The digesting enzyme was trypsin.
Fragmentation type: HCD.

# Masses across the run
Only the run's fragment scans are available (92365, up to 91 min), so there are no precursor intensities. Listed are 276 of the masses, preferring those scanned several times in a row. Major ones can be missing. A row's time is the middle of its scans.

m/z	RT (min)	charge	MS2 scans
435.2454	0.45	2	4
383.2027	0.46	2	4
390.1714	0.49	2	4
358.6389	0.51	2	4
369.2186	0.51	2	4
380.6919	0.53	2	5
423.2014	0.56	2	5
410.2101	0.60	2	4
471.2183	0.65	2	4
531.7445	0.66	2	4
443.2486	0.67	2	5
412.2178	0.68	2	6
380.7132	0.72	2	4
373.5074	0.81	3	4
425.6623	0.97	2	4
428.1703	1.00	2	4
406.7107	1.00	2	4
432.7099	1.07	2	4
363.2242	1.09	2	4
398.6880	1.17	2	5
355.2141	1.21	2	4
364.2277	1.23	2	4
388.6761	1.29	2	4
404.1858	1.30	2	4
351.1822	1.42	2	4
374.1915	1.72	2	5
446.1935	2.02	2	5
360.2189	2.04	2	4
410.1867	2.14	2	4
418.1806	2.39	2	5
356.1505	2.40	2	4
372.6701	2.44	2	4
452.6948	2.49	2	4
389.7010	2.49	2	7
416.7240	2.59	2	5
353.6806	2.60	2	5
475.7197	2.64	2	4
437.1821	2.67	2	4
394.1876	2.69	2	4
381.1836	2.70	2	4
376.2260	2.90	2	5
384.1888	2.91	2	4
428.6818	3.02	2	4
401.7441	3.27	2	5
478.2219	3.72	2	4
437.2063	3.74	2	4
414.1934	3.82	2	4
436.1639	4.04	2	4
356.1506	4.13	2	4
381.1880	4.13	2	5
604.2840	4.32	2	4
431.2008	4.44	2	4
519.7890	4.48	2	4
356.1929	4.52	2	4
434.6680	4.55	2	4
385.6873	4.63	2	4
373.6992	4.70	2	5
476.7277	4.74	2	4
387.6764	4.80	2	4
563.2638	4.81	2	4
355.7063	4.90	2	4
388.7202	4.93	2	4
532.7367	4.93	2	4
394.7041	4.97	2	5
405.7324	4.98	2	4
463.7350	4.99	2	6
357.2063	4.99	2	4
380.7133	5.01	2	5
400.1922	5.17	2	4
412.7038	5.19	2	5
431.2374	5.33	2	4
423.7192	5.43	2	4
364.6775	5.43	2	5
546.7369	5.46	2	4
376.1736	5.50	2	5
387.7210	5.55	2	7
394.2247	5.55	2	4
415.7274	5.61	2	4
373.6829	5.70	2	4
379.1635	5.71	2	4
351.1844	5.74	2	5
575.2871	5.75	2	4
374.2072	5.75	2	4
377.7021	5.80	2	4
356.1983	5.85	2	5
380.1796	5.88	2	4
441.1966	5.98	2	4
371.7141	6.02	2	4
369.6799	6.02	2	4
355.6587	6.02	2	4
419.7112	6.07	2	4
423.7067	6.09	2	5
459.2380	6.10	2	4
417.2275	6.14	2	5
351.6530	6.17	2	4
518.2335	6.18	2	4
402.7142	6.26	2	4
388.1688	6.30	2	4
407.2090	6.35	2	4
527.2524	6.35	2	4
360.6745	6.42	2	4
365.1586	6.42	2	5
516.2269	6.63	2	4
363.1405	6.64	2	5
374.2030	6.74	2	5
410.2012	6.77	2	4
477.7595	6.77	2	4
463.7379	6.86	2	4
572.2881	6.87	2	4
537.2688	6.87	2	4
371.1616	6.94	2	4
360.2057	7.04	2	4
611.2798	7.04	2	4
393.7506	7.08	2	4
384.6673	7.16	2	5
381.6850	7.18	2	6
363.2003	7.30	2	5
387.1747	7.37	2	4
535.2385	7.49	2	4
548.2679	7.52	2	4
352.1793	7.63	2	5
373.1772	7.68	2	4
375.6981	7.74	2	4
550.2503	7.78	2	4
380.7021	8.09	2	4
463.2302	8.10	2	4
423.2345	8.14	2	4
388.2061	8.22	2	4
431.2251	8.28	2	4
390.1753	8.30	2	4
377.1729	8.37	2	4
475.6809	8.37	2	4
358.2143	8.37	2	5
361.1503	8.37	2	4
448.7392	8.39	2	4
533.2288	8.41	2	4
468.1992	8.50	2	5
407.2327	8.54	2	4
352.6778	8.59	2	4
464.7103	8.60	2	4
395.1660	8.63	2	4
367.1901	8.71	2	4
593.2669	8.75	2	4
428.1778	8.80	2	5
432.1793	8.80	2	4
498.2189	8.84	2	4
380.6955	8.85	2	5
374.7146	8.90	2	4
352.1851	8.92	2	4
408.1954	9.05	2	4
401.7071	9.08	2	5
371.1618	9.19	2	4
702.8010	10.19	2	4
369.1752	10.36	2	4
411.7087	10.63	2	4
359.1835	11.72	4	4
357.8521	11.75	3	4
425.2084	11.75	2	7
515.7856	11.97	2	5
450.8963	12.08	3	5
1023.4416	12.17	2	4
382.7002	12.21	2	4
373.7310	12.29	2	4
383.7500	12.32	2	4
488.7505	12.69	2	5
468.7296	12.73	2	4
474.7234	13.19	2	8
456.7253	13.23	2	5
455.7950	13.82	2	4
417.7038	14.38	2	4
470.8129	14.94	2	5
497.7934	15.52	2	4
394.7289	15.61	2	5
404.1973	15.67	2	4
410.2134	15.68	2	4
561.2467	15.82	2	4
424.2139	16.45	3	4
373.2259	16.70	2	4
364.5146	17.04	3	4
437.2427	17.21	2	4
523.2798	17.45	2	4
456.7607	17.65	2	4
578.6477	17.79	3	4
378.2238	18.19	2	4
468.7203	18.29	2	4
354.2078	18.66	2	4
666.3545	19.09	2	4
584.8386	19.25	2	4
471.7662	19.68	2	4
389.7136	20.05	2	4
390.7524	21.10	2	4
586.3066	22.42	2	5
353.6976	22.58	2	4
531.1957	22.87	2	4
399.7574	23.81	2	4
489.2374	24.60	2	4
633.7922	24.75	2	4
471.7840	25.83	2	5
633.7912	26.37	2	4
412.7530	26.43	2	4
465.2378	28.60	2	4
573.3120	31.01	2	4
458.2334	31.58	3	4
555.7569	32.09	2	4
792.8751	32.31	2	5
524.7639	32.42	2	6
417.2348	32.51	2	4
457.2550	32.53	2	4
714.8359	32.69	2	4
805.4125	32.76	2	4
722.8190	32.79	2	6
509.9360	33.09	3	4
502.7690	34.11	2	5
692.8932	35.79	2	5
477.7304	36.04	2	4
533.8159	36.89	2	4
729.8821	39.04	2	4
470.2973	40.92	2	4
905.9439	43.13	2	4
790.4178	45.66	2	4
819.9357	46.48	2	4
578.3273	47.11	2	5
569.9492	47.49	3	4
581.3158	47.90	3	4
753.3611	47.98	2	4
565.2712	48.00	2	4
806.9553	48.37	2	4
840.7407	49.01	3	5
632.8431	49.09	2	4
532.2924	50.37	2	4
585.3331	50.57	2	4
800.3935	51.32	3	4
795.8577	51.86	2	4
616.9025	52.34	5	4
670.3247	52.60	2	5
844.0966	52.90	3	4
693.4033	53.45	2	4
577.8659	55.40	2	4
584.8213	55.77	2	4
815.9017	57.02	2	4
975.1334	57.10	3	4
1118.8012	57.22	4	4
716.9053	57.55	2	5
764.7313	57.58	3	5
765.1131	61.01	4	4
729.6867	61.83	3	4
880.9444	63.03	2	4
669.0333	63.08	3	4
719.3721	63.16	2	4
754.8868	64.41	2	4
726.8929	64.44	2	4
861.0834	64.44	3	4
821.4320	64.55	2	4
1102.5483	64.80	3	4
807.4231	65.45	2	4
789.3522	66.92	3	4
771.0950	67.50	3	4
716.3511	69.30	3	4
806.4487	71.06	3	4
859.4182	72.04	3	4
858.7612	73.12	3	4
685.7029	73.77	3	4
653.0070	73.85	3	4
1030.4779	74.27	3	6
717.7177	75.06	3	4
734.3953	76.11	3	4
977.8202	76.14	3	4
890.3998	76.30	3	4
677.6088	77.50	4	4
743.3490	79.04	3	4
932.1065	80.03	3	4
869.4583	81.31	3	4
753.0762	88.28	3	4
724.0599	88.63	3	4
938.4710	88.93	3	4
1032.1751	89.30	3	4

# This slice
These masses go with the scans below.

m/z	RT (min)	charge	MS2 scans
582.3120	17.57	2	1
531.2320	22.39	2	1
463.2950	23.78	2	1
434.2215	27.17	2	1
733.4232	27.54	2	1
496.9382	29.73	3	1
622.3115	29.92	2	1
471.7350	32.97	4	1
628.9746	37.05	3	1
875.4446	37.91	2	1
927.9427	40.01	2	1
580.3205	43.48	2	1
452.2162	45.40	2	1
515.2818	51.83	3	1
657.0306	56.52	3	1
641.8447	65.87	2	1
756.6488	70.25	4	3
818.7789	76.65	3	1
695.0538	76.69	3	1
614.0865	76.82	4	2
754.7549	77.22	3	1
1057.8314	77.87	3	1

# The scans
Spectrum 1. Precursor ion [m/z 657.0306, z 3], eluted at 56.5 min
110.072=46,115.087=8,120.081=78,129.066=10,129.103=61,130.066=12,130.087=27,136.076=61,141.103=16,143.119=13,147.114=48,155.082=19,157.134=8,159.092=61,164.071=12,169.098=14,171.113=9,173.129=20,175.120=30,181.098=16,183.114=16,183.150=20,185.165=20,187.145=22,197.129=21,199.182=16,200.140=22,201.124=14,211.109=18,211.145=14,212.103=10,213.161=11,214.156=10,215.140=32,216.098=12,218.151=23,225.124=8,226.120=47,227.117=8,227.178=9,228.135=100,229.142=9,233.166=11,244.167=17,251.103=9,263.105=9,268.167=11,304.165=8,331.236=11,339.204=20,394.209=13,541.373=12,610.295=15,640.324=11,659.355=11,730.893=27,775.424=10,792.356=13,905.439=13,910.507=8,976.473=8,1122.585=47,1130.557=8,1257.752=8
Identified fragments: 110.072 Imm-H, 129.103 y1-H2O, 130.087 y1-NH3, 147.114 y1, 200.140 a2, 201.124 y2-NH3, 211.109 b2-NH3, 218.151 y2, 228.135 b2, 331.236 y3, 339.204 internal PQI, 394.209 internal PAPQ, 730.893 y13++, 910.507 y8, 1122.585 y10
Candidates, best first:
  LNLPAPQIPDHELEAIAK	strong, 90%

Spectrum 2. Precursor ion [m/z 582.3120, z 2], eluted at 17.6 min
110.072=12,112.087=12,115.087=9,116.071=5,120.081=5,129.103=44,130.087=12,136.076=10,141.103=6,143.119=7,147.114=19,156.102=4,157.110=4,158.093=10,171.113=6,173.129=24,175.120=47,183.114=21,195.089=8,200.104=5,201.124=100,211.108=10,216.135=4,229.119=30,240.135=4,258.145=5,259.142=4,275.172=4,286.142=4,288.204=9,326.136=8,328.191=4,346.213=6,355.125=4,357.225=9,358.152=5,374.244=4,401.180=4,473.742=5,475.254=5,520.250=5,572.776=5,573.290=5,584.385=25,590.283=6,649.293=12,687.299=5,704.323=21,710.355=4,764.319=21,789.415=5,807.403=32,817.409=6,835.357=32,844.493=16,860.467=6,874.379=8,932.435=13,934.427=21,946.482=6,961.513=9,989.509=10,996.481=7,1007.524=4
Identified fragments: 112.087 Imm-R-NH3, 120.081 Imm-F, 157.110 y1-H2O, 158.093 y1-NH3, 173.129 a2, 175.120 y1, 183.114 b2-H2O, 201.124 b2, 357.225 b3, 473.742 y8-NH3++, 710.355 y6, 807.403 y7, 860.467 b8, 946.482 y8-NH3, 961.513 a9, 989.509 b9
Candidates, best first:
  SIRPTFSAER	very strong, 99%
Probable co-eluting peptide: EVDINDEAQK, charge 2, m/z 580.77; its peaks: 147.114 y1, 229.119 b2, 275.172 y2, 346.213 y3, 475.254 y4, 590.283 y5, 704.323 y6, 817.409 y7, 932.435 y8

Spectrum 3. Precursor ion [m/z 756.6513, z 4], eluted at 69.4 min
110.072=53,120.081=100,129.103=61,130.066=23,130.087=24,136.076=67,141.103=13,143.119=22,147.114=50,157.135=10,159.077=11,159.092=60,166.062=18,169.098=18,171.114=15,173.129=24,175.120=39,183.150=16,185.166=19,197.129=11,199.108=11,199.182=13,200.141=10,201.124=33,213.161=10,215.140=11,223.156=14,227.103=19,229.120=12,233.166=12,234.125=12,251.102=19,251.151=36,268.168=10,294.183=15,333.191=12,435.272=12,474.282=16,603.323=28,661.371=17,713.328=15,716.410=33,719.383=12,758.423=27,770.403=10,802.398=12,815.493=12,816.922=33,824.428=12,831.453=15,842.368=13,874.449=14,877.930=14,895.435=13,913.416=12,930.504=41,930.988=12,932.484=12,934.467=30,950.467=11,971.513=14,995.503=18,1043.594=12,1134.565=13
Identified fragments: 110.072 Imm-H, 120.081 Imm-F, 129.103 y1-H2O, 130.087 y1-NH3, 147.114 y1, 223.156 a2, 251.151 b2, 474.282 y4, 603.323 y5, 716.410 y6, 719.383 b12++, 930.504 y8, 934.467 b16++, 1043.594 y9
Candidates, best first:
  IHNAELLFREDVTVDDLIDVIEGNRK	strong, 90%

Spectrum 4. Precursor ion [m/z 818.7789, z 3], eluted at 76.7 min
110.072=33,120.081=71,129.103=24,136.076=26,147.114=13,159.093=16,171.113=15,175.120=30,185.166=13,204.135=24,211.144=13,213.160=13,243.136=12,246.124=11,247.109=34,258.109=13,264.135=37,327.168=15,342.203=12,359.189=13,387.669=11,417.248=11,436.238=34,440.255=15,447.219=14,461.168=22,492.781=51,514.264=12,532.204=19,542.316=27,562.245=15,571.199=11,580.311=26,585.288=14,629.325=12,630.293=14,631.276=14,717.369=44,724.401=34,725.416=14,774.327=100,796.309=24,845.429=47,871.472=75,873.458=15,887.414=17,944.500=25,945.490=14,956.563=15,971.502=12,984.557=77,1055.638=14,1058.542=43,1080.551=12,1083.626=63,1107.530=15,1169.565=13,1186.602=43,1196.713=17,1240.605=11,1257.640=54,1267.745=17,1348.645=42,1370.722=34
Identified fragments: 110.072 Imm-H, 120.081 Imm-F, 136.076 Imm-Y, 175.120 y1, 185.166 internal LV-CO, 211.144 internal PL, 213.160 internal LV, 243.136 internal LE, 359.189 y5++, 417.248 y3, 436.238 b7++, 492.781 b8++, 514.264 b4, 542.316 b9++, 580.311 y4, 585.288 y9-NH3++, 629.325 y10++, 717.369 y5, 724.401 b6, 845.429 y6, 871.472 b7, 944.500 y7, 956.563 a8, 984.557 b8, 1058.542 y8, 1083.626 b9, 1169.565 y9-NH3, 1186.602 y9, 1196.713 b10, 1240.605 y10-NH3, 1257.640 y10, 1267.745 b11, 1370.722 y11
Candidates, best first:
  LRDEPLFLVLAQNVQHYLER picked at isotope +1	very strong, 99%

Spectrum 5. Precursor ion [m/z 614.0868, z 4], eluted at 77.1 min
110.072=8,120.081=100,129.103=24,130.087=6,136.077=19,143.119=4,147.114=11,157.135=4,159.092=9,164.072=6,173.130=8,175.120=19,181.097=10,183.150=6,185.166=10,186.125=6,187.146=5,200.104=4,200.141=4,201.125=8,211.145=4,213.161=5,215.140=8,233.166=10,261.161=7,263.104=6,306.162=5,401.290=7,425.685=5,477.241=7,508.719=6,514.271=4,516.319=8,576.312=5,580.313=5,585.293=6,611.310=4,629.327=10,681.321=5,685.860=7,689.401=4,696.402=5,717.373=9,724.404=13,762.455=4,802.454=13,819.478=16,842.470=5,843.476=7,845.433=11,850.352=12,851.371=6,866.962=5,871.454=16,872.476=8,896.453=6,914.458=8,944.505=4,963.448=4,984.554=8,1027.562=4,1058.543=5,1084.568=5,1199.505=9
Identified fragments: 110.072 Imm-H, 120.081 Imm-F, 136.077 Imm-Y, 175.120 y1, 183.150 internal PL-CO, 185.166 internal LV-CO, 200.104 internal AQ, 211.145 internal PL, 213.161 internal LV, 233.166 internal LF-CO, 261.161 internal LF, 306.162 b5++, 514.271 b4, 580.313 y4, 585.293 y9-NH3++, 611.310 b5, 629.327 y10++, 685.860 y11++, 689.401 b12-H2O++, 717.373 y5, 724.404 b6, 845.433 y6, 944.505 y7, 984.554 b8, 1058.543 y8
Candidates, best first:
  LRDEPLFLVLAQNVQHYLER	very strong, 99%

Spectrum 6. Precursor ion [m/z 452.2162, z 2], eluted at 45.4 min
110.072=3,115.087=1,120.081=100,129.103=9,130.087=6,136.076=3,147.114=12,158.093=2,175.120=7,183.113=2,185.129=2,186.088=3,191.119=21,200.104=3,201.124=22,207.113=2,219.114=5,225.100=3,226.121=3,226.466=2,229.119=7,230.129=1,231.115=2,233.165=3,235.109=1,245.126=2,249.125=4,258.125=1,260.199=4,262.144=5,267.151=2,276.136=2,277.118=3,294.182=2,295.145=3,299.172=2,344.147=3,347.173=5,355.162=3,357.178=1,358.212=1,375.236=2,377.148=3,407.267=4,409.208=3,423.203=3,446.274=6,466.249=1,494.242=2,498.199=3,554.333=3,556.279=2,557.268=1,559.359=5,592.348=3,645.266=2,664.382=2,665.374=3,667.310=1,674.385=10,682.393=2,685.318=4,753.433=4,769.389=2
Identified fragments: 120.081 Imm-F, 129.103 y1-H2O, 130.087 y1-NH3, 147.114 y1, 191.119 a2, 219.114 b2, 249.125 internal FE-CO, 262.144 y2, 267.151 internal FF-CO, 277.118 internal FE, 295.145 internal FF, 409.208 y3, 556.279 y4, 667.310 y5-H2O, 685.318 y5
Candidates, best first:
  AFEFFDK	very strong, 98%

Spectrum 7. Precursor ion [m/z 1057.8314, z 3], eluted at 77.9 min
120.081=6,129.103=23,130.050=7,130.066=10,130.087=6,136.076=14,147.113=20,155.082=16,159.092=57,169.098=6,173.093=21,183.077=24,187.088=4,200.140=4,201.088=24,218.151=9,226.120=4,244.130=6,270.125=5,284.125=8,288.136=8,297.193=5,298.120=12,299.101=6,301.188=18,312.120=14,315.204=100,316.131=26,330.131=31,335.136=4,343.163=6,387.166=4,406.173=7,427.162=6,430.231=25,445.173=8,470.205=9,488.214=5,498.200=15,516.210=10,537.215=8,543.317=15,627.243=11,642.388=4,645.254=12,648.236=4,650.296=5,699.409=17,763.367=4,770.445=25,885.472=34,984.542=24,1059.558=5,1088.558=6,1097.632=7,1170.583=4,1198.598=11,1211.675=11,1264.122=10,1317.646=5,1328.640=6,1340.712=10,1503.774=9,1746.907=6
Identified fragments: 129.103 y1-H2O, 130.087 y1-NH3, 136.076 Imm-Y, 147.113 y1, 159.092 Imm-W, 169.098 internal PA, 173.093 a2, 183.077 b2-H2O, 200.140 y2-H2O, 201.088 b2, 218.151 y2, 244.130 internal DK, 284.125 internal DPA, 288.136 internal EW-CO, 297.193 y3-H2O, 298.120 internal EW-H2O, 312.120 b3-H2O, 315.204 y3, 316.131 internal EW, 330.131 b3, 335.136 internal GYN, 343.163 internal VDAG, 387.166 internal AEW, 406.173 internal GYNA, 427.162 internal EWE-H2O, 430.231 y4, 445.173 internal EWE, 488.214 a4, 498.200 b4-H2O, 516.210 b4, 543.317 y5, 627.243 b5-H2O, 642.388 y6, 645.254 b5, 699.409 y7, 770.445 y8, 885.472 y9, 984.542 y10, 1088.558 y20++, 1097.632 y11, 1198.598 y22++, 1211.675 y12, 1264.122 y23++, 1328.640 y24++, 1340.712 y13, 1503.774 y14, 1746.907 y16
Candidates, best first:
  EAEWEMGYNAMLDKYENLVDAGVIDPAK	moderate, 75%

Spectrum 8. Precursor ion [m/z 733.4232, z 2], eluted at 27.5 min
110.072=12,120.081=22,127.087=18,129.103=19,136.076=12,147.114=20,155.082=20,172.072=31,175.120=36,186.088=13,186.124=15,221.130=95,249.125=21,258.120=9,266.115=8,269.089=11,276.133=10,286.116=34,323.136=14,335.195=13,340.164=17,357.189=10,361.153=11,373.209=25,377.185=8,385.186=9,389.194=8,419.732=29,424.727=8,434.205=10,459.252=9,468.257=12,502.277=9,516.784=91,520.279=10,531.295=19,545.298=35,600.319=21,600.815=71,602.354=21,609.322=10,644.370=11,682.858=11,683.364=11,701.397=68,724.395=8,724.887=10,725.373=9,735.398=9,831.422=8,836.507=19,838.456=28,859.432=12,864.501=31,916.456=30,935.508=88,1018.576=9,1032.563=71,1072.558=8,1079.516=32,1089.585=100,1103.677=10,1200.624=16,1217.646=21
Identified fragments: 129.103 y1-H2O, 147.114 y1, 335.195 y3, 602.354 y6, 836.507 a8, 864.501 b8, 1018.576 b10
Candidates, best first:
  ITREPGPLPGISTK	strong, 90%
Probable co-eluting peptide: GNNVYGPNQFPEK, charge 2, m/z 732.35; its peaks: 172.072 b2, 286.116 b3, 373.209 y3, 385.186 b4, 520.279 y4, 859.432 y7, 916.456 y8

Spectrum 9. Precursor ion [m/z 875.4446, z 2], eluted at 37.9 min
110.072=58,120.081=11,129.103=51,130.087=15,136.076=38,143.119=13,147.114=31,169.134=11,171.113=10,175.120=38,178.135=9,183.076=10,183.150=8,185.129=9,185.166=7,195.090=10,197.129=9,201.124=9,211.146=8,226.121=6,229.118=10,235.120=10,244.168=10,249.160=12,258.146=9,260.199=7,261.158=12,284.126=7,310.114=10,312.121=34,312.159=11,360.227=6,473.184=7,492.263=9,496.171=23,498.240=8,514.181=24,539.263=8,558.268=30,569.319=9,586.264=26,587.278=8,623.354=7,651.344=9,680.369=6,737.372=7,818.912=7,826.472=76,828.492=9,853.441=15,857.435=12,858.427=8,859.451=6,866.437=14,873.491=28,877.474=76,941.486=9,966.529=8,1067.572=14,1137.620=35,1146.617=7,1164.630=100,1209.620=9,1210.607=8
Identified fragments: 110.072 Imm-H, 136.076 Imm-Y, 175.120 y1, 249.160 a2, 310.114 internal GDH, 558.268 a5, 586.264 b5, 623.354 y5, 651.344 y11++, 737.372 y13++, 818.912 y14++, 853.441 y7, 866.437 parent-H2O++, 966.529 y8, 1067.572 y9, 1146.617 y10-H2O, 1164.630 y10
Candidates, best first:
  LYGDHPTLTETALYR	very strong, 99%

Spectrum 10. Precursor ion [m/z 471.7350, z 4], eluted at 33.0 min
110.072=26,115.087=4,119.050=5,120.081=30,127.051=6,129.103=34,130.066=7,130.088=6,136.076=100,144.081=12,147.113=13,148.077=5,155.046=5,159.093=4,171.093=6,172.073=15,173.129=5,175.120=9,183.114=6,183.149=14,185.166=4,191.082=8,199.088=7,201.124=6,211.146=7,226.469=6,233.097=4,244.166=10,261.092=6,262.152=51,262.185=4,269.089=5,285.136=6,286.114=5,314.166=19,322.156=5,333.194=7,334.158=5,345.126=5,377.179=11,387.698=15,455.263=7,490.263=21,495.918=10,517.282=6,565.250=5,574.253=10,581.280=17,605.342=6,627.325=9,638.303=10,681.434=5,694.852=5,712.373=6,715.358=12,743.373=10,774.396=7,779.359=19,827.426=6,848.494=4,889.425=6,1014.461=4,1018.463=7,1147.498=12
Identified fragments: 110.072 Imm-H, 120.081 Imm-F, 175.120 y1, 262.152 y2, 286.114 internal NGN, 314.166 y5++, 377.179 y3, 387.698 y6++, 490.263 y4, 495.918 y12+++, 565.250 y9-H2O++, 574.253 y9++, 627.325 y5, 638.303 y10++, 694.852 y11++, 743.373 y12++, 774.396 y6, 889.425 y7, 1018.463 y8, 1147.498 y9
Candidates, best first:
  INGNPLKEEDFHLDSR	very strong, 99%

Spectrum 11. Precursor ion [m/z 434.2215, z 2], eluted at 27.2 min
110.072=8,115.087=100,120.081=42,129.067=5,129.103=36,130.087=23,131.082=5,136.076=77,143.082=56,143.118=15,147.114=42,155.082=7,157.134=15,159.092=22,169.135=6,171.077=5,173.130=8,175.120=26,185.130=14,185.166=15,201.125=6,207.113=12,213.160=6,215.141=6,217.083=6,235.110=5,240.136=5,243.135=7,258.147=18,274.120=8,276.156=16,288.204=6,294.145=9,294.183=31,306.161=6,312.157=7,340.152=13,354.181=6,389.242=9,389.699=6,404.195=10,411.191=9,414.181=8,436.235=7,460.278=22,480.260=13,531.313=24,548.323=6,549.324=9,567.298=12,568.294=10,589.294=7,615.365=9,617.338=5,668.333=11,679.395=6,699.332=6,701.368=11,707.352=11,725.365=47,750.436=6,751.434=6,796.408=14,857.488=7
Identified fragments: 115.087 a2, 120.081 Imm-F, 129.067 internal AG, 129.103 y1-H2O, 130.087 y1-NH3, 143.082 b2, 147.114 y1, 159.092 Imm-W, 274.120 internal SW, 294.183 y2, 354.181 y6-H2O++, 389.699 y7-H2O++, 480.260 y3, 567.298 y4, 668.333 y5, 707.352 y6-H2O, 725.365 y6, 796.408 y7
Candidates, best first:
  AAGTSWFK	very strong, 99%

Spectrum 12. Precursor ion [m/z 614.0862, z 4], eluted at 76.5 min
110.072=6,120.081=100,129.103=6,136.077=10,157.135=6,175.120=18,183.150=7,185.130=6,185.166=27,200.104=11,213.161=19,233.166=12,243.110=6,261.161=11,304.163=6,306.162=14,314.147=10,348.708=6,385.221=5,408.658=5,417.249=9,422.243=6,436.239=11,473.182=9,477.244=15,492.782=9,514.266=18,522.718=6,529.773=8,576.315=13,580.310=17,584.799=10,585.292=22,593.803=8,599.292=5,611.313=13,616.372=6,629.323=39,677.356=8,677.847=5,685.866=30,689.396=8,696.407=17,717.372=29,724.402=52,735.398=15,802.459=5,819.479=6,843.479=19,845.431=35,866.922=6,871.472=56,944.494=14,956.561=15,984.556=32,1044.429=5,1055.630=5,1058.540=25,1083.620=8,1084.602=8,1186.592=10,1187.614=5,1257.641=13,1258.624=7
Same precursor as scan 5. The peaks in common include scan 5's y1, y4, y5, y6, y7, y8, y10++ and y11++.
Identified fragments: 110.072 Imm-H, 120.081 Imm-F, 136.077 Imm-Y, 157.135 internal LA-CO, 175.120 y1, 185.130 internal LA, 185.166 internal LV-CO, 200.104 internal AQ, 213.161 internal LV, 233.166 internal LF-CO, 243.110 internal QN, 261.161 internal LF, 304.163 y2, 306.162 b5++, 314.147 internal AQN, 385.221 b3, 417.249 y3, 436.239 b7++, 492.782 b8++, 514.266 b4, 529.773 y8++, 580.310 y4, 584.799 y9-H2O++, 585.292 y9-NH3++, 593.803 y9++, 611.313 b5, 629.323 y10++, 677.356 y11-NH3++, 685.866 y11++, 689.396 b12-H2O++, 696.407 a6, 717.372 y5, 724.402 b6, 735.398 y12++, 843.479 a7, 845.431 y6, 871.472 b7, 944.494 y7, 956.561 a8, 984.556 b8, 1055.630 a9, 1058.540 y8, 1083.620 b9, 1186.592 y9, 1257.641 y10
Candidates, best first:
  LRDEPLFLVLAQNVQHYLER	very strong, 99%

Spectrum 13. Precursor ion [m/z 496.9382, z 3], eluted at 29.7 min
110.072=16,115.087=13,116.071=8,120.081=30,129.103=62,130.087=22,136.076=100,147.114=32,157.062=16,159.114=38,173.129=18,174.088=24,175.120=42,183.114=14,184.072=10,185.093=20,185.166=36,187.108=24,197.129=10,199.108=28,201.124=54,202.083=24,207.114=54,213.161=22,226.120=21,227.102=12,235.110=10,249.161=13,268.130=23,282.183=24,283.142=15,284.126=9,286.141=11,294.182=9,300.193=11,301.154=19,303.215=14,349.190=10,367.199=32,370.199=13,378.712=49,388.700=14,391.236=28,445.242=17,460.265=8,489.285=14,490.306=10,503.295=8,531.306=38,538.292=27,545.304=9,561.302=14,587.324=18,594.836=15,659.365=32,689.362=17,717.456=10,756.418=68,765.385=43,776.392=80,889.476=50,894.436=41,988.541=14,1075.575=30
Identified fragments: 174.088 a2, 175.120 y1, 184.072 b2-H2O, 202.083 b2, 282.183 internal SVI-H2O, 283.142 b3-H2O, 284.126 b3-NH3, 300.193 internal SVI, 301.154 b3, 303.215 y2, 388.700 y6++, 445.242 y7++, 538.292 y9++, 561.302 y4, 594.836 y10++, 689.362 y5, 776.392 y6, 889.476 y7, 988.541 y8, 1075.575 y9
Candidates, best first:
  NSVISVISQEEKR	very strong, 99%
Probable co-eluting peptide: AYPQAWVR, charge 2, m/z 495.76; its peaks: 235.110 b2, 460.265 y3, 531.306 y4, 659.365 y5, 756.418 y6

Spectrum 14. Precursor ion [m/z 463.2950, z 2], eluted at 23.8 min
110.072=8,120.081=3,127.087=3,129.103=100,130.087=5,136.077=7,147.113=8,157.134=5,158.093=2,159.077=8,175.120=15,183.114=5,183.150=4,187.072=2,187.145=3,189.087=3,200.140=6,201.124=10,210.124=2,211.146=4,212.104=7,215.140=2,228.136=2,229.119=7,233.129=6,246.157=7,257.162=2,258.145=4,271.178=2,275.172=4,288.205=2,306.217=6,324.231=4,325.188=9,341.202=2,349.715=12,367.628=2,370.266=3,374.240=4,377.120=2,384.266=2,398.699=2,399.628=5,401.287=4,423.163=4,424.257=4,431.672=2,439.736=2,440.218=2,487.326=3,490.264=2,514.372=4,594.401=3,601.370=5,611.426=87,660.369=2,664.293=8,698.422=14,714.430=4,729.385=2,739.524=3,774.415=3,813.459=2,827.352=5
Identified fragments: 158.093 y1-NH3, 159.077 a2, 175.120 y1, 187.072 b2, 271.178 y2-NH3, 288.205 y2, 306.217 y5++, 324.231 internal PIL, 370.266 y6++, 384.266 y3-NH3, 401.287 y3, 514.372 y4, 594.401 y5-NH3, 611.426 y5, 739.524 y6
Candidates, best first:
  DAKPILLR	very strong, 99%

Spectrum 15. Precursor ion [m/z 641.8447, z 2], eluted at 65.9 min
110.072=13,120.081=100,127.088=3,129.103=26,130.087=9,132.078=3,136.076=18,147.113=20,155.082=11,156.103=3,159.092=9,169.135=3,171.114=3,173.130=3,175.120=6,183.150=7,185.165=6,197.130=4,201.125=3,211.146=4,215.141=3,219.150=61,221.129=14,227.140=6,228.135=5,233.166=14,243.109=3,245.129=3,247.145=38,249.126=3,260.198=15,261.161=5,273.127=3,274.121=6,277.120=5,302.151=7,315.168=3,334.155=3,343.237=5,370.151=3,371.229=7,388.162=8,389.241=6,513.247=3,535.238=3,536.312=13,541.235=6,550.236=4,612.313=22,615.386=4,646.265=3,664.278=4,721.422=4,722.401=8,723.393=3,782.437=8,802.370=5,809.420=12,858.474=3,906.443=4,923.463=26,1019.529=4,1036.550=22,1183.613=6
Identified fragments: 120.081 Imm-F, 129.103 y1-H2O, 130.087 y1-NH3, 147.113 y1, 159.092 Imm-W, 219.150 a2, 228.135 internal IN, 233.166 internal FI-CO, 247.145 b2, 249.126 internal FE-CO, 260.198 y2, 261.161 internal FI, 274.121 internal SW, 277.120 internal FE, 315.168 internal INS, 334.155 internal WF, 370.151 internal NSW-H2O, 371.229 y3-H2O, 388.162 internal NSW, 389.241 y3, 536.312 y4, 550.236 internal SWFE, 809.420 y6, 906.443 y7-NH3, 923.463 y7, 1019.529 y8-NH3, 1036.550 y8, 1183.613 y9
Candidates, best first:
  VFINSWFELK	very strong, 99%

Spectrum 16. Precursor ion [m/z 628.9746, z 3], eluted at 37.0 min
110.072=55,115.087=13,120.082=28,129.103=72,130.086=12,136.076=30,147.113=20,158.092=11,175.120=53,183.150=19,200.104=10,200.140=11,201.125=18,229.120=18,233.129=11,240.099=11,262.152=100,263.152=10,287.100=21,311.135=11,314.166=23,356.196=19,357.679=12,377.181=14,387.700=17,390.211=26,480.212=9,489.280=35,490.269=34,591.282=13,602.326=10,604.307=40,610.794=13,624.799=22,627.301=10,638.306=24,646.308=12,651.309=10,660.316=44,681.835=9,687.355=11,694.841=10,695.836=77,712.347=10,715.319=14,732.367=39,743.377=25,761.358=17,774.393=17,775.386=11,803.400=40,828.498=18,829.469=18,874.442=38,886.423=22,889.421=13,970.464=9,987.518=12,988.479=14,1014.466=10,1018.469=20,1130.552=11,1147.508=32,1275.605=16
Compared with scan 10, the neutral mass is about 0.99 Da heavier. The peaks in common include that scan's y6, y6++, y7, y8, y9, y10++, y11++ and y12++.
Identified fragments: 110.072 Imm-H, 120.082 Imm-F, 158.092 y1-NH3, 175.120 y1, 201.125 a2, 229.120 b2, 262.152 y2, 287.100 internal N(deam)GN, 314.166 y5++, 377.181 y3, 387.700 y6++, 480.212 b5-NH3, 490.269 y4, 591.282 y15+++, 638.306 y10++, 694.841 y11++, 743.377 y12++, 774.393 y6, 886.423 y15++, 889.421 y7, 1018.469 y8, 1147.508 y9, 1275.605 y10
Candidates, best first:
  IN(deam)GNPLKEEDFHLDSR	very strong, 99%

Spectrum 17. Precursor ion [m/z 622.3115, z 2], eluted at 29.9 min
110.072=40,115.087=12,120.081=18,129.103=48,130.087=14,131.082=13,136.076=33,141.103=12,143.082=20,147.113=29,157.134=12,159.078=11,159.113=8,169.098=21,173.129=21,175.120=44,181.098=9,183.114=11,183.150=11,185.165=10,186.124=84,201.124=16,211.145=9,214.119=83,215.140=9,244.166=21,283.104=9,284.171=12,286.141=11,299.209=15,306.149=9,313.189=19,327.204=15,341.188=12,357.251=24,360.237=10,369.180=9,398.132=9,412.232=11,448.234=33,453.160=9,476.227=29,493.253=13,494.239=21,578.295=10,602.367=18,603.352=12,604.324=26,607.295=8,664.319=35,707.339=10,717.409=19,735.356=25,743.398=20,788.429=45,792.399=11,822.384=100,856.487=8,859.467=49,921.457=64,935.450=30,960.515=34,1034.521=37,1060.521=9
Identified fragments: 129.103 y1-H2O, 130.087 y1-NH3, 131.082 a2, 147.113 y1, 159.078 b2, 357.251 y3, 743.398 y7, 856.487 y8
Candidates, best first:
  ASGGDIEDAAPLK	strong, 90%

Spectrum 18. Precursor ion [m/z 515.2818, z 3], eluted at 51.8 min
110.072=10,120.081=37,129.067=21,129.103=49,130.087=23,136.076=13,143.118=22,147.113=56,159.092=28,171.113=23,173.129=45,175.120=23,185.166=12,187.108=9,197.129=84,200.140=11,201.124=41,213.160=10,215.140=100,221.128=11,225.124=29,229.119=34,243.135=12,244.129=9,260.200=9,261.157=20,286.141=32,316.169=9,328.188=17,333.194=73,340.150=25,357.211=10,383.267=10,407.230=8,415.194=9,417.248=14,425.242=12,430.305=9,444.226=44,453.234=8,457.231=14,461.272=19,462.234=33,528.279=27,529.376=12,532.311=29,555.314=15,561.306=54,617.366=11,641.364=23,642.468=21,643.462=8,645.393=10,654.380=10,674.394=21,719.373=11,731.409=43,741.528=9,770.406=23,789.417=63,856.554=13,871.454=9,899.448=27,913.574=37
Identified fragments: 129.103 y1-H2O, 130.087 y1-NH3, 147.113 y1, 244.129 y2-NH3, 261.157 y2, 357.211 y3-NH3, 415.194 b3, 461.272 y4, 528.279 b4, 532.311 y5, 641.364 b5, 645.393 y6, 770.406 b6, 871.454 a7, 899.448 b7
Candidates, best first:
  ERELLEELASLNK	very strong, 99%
Probable co-eluting peptide: IGDVIVAVIK, charge 2, m/z 513.83; its peaks: 171.113 b2, 260.200 y2, 286.141 b3, 430.305 y4, 529.376 y5, 741.528 y7, 856.554 y8, 913.574 y9

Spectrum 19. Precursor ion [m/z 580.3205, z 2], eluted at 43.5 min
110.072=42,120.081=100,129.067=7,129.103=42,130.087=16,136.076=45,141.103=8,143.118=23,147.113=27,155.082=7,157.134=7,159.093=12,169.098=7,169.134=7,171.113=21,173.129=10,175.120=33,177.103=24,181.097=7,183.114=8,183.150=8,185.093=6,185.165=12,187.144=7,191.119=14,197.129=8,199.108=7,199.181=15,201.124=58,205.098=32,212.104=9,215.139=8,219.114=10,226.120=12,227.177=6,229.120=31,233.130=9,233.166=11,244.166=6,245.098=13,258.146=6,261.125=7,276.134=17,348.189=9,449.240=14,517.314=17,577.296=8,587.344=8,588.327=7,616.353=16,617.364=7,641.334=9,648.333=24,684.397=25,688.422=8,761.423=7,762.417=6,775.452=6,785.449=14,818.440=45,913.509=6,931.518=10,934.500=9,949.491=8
Identified fragments: 129.103 y1-H2O, 130.087 y1-NH3, 147.113 y1, 201.124 a2, 229.120 b2, 348.189 y4, 449.240 y5, 577.296 y6, 648.333 y7, 761.423 y8, 818.440 y9, 913.509 y10-H2O, 931.518 y10
Candidates, best first:
  DLIGLAQTGSGK	very strong, 99%

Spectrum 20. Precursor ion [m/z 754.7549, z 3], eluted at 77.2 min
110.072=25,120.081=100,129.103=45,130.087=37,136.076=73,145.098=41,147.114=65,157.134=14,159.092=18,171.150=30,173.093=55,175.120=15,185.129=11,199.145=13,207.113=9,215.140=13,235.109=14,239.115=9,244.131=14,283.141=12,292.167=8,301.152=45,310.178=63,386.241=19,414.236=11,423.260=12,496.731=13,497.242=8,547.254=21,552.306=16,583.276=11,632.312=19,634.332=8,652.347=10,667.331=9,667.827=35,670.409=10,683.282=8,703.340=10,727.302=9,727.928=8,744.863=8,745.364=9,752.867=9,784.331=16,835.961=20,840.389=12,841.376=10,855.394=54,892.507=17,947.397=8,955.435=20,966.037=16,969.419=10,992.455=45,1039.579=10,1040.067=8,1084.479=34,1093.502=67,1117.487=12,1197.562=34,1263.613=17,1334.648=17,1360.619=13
Identified fragments: nothing assigned
Candidates, best first: no peptide assigned

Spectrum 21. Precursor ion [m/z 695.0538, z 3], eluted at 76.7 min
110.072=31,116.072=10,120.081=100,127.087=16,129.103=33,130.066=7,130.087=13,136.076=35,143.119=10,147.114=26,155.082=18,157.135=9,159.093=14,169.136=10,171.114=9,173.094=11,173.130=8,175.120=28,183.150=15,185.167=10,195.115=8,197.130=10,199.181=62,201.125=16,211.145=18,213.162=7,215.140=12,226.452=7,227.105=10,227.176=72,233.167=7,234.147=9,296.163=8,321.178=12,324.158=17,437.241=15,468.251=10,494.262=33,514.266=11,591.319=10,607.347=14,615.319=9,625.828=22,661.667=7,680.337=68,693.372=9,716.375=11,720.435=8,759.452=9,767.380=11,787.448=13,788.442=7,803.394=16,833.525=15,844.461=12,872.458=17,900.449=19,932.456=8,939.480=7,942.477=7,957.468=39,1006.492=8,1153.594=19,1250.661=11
Identified fragments: 120.081 Imm-F, 127.087 internal GP-CO, 129.103 y1-H2O, 130.087 y1-NH3, 143.119 internal LG-CO, 147.114 y1, 155.082 internal GP, 169.136 internal PV-CO, 171.114 internal LG, 183.150 internal IP-CO, 195.115 internal PP, 197.130 internal PV, 199.181 a2, 211.145 internal IP, 227.105 internal PE, 227.176 b2, 234.147 y2, 321.178 y3, 324.158 internal PPE, 437.241 internal IPPE, 468.251 y4, 494.262 internal PPELG, 591.319 internal PPELGP, 615.319 y5, 625.828 y12++, 716.375 y6, 803.394 y7, 833.525 b8, 872.458 y17++, 900.449 y8, 939.480 y9-H2O, 957.468 y9, 1153.594 y11, 1250.661 y12
Candidates, best first:
  IIIPPELGPPVGPSTFFSSK	very strong, 99%

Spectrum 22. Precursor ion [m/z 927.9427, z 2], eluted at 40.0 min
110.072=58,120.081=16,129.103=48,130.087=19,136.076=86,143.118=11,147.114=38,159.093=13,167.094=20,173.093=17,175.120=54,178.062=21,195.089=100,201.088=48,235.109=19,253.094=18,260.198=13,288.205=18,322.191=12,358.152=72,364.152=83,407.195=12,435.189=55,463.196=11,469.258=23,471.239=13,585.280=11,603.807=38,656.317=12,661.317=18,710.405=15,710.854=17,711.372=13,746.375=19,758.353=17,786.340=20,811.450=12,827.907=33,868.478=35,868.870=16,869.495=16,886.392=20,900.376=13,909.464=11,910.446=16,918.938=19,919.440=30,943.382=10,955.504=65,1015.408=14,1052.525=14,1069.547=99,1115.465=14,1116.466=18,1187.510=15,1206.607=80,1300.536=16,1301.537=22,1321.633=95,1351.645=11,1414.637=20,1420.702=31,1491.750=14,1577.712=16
Identified fragments: 110.072 Imm-H, 120.081 Imm-F, 136.076 Imm-Y, 173.093 a2, 175.120 y1, 201.088 b2, 235.109 internal YA, 253.094 internal DH, 322.191 y2, 364.152 b3, 407.195 a4, 435.189 b4, 469.258 y3, 603.807 y11++, 661.317 y12++, 710.405 y6, 710.854 y13++, 746.375 y14++, 758.353 b15-H2O++, 786.340 b7, 811.450 y7, 827.907 y15++, 868.478 y8, 918.938 parent-H2O++, 919.440 parent-NH3++, 955.504 y9, 1052.525 y10-NH3, 1069.547 y10, 1206.607 y11, 1321.633 y12, 1420.702 y13, 1491.750 y14
Candidates, best first:
  AEYAVDHNSGTGAIFFR	very strong, 99%

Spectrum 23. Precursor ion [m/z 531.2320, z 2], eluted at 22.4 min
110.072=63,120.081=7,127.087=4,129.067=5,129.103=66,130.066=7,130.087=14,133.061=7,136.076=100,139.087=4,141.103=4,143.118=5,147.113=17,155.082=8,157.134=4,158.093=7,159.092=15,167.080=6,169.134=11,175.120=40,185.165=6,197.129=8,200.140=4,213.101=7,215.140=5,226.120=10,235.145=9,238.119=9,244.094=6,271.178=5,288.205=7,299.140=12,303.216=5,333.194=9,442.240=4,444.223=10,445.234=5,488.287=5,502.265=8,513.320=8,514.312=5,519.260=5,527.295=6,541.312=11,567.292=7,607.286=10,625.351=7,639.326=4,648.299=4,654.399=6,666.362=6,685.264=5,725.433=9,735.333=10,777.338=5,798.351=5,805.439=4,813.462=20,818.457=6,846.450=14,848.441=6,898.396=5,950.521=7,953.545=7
Identified fragments: 129.103 y1-H2O, 130.087 y1-NH3, 136.076 Imm-Y, 147.113 y1, 159.092 Imm-W, 299.140 a2, 333.194 y2, 444.223 y3-H2O, 519.260 y4, 648.299 y5, 735.333 y6, 898.396 y7
Candidates, best first:
  YYSEGEWK	strong, 95%

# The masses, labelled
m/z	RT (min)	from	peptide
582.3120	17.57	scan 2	SIRPTFSAER
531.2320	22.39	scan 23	YYSEGEWK
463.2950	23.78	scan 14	DAKPILLR
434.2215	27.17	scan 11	AAGTSWFK
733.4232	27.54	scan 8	ITREPGPLPGISTK
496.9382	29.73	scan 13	NSVISVISQEEKR
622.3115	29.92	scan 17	ASGGDIEDAAPLK
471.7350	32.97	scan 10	INGNPLKEEDFHLDSR
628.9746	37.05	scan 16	IN(deam)GNPLKEEDFHLDSR
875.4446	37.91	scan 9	LYGDHPTLTETALYR
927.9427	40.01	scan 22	AEYAVDHNSGTGAIFFR
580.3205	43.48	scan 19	DLIGLAQTGSGK
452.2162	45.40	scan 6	AFEFFDK
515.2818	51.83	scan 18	ERELLEELASLNK
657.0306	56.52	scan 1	LNLPAPQIPDHELEAIAK
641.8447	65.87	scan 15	VFINSWFELK
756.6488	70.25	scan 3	IHNAELLFREDVTVDDLIDVIEGNRK
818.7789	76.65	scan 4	LRDEPLFLVLAQNVQHYLER picked at isotope +1
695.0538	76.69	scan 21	IIIPPELGPPVGPSTFFSSK
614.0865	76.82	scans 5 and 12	LRDEPLFLVLAQNVQHYLER
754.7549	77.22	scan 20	unlabelled
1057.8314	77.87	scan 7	EAEWEMGYNAMLDKYENLVDAGVIDPAK (uncertain)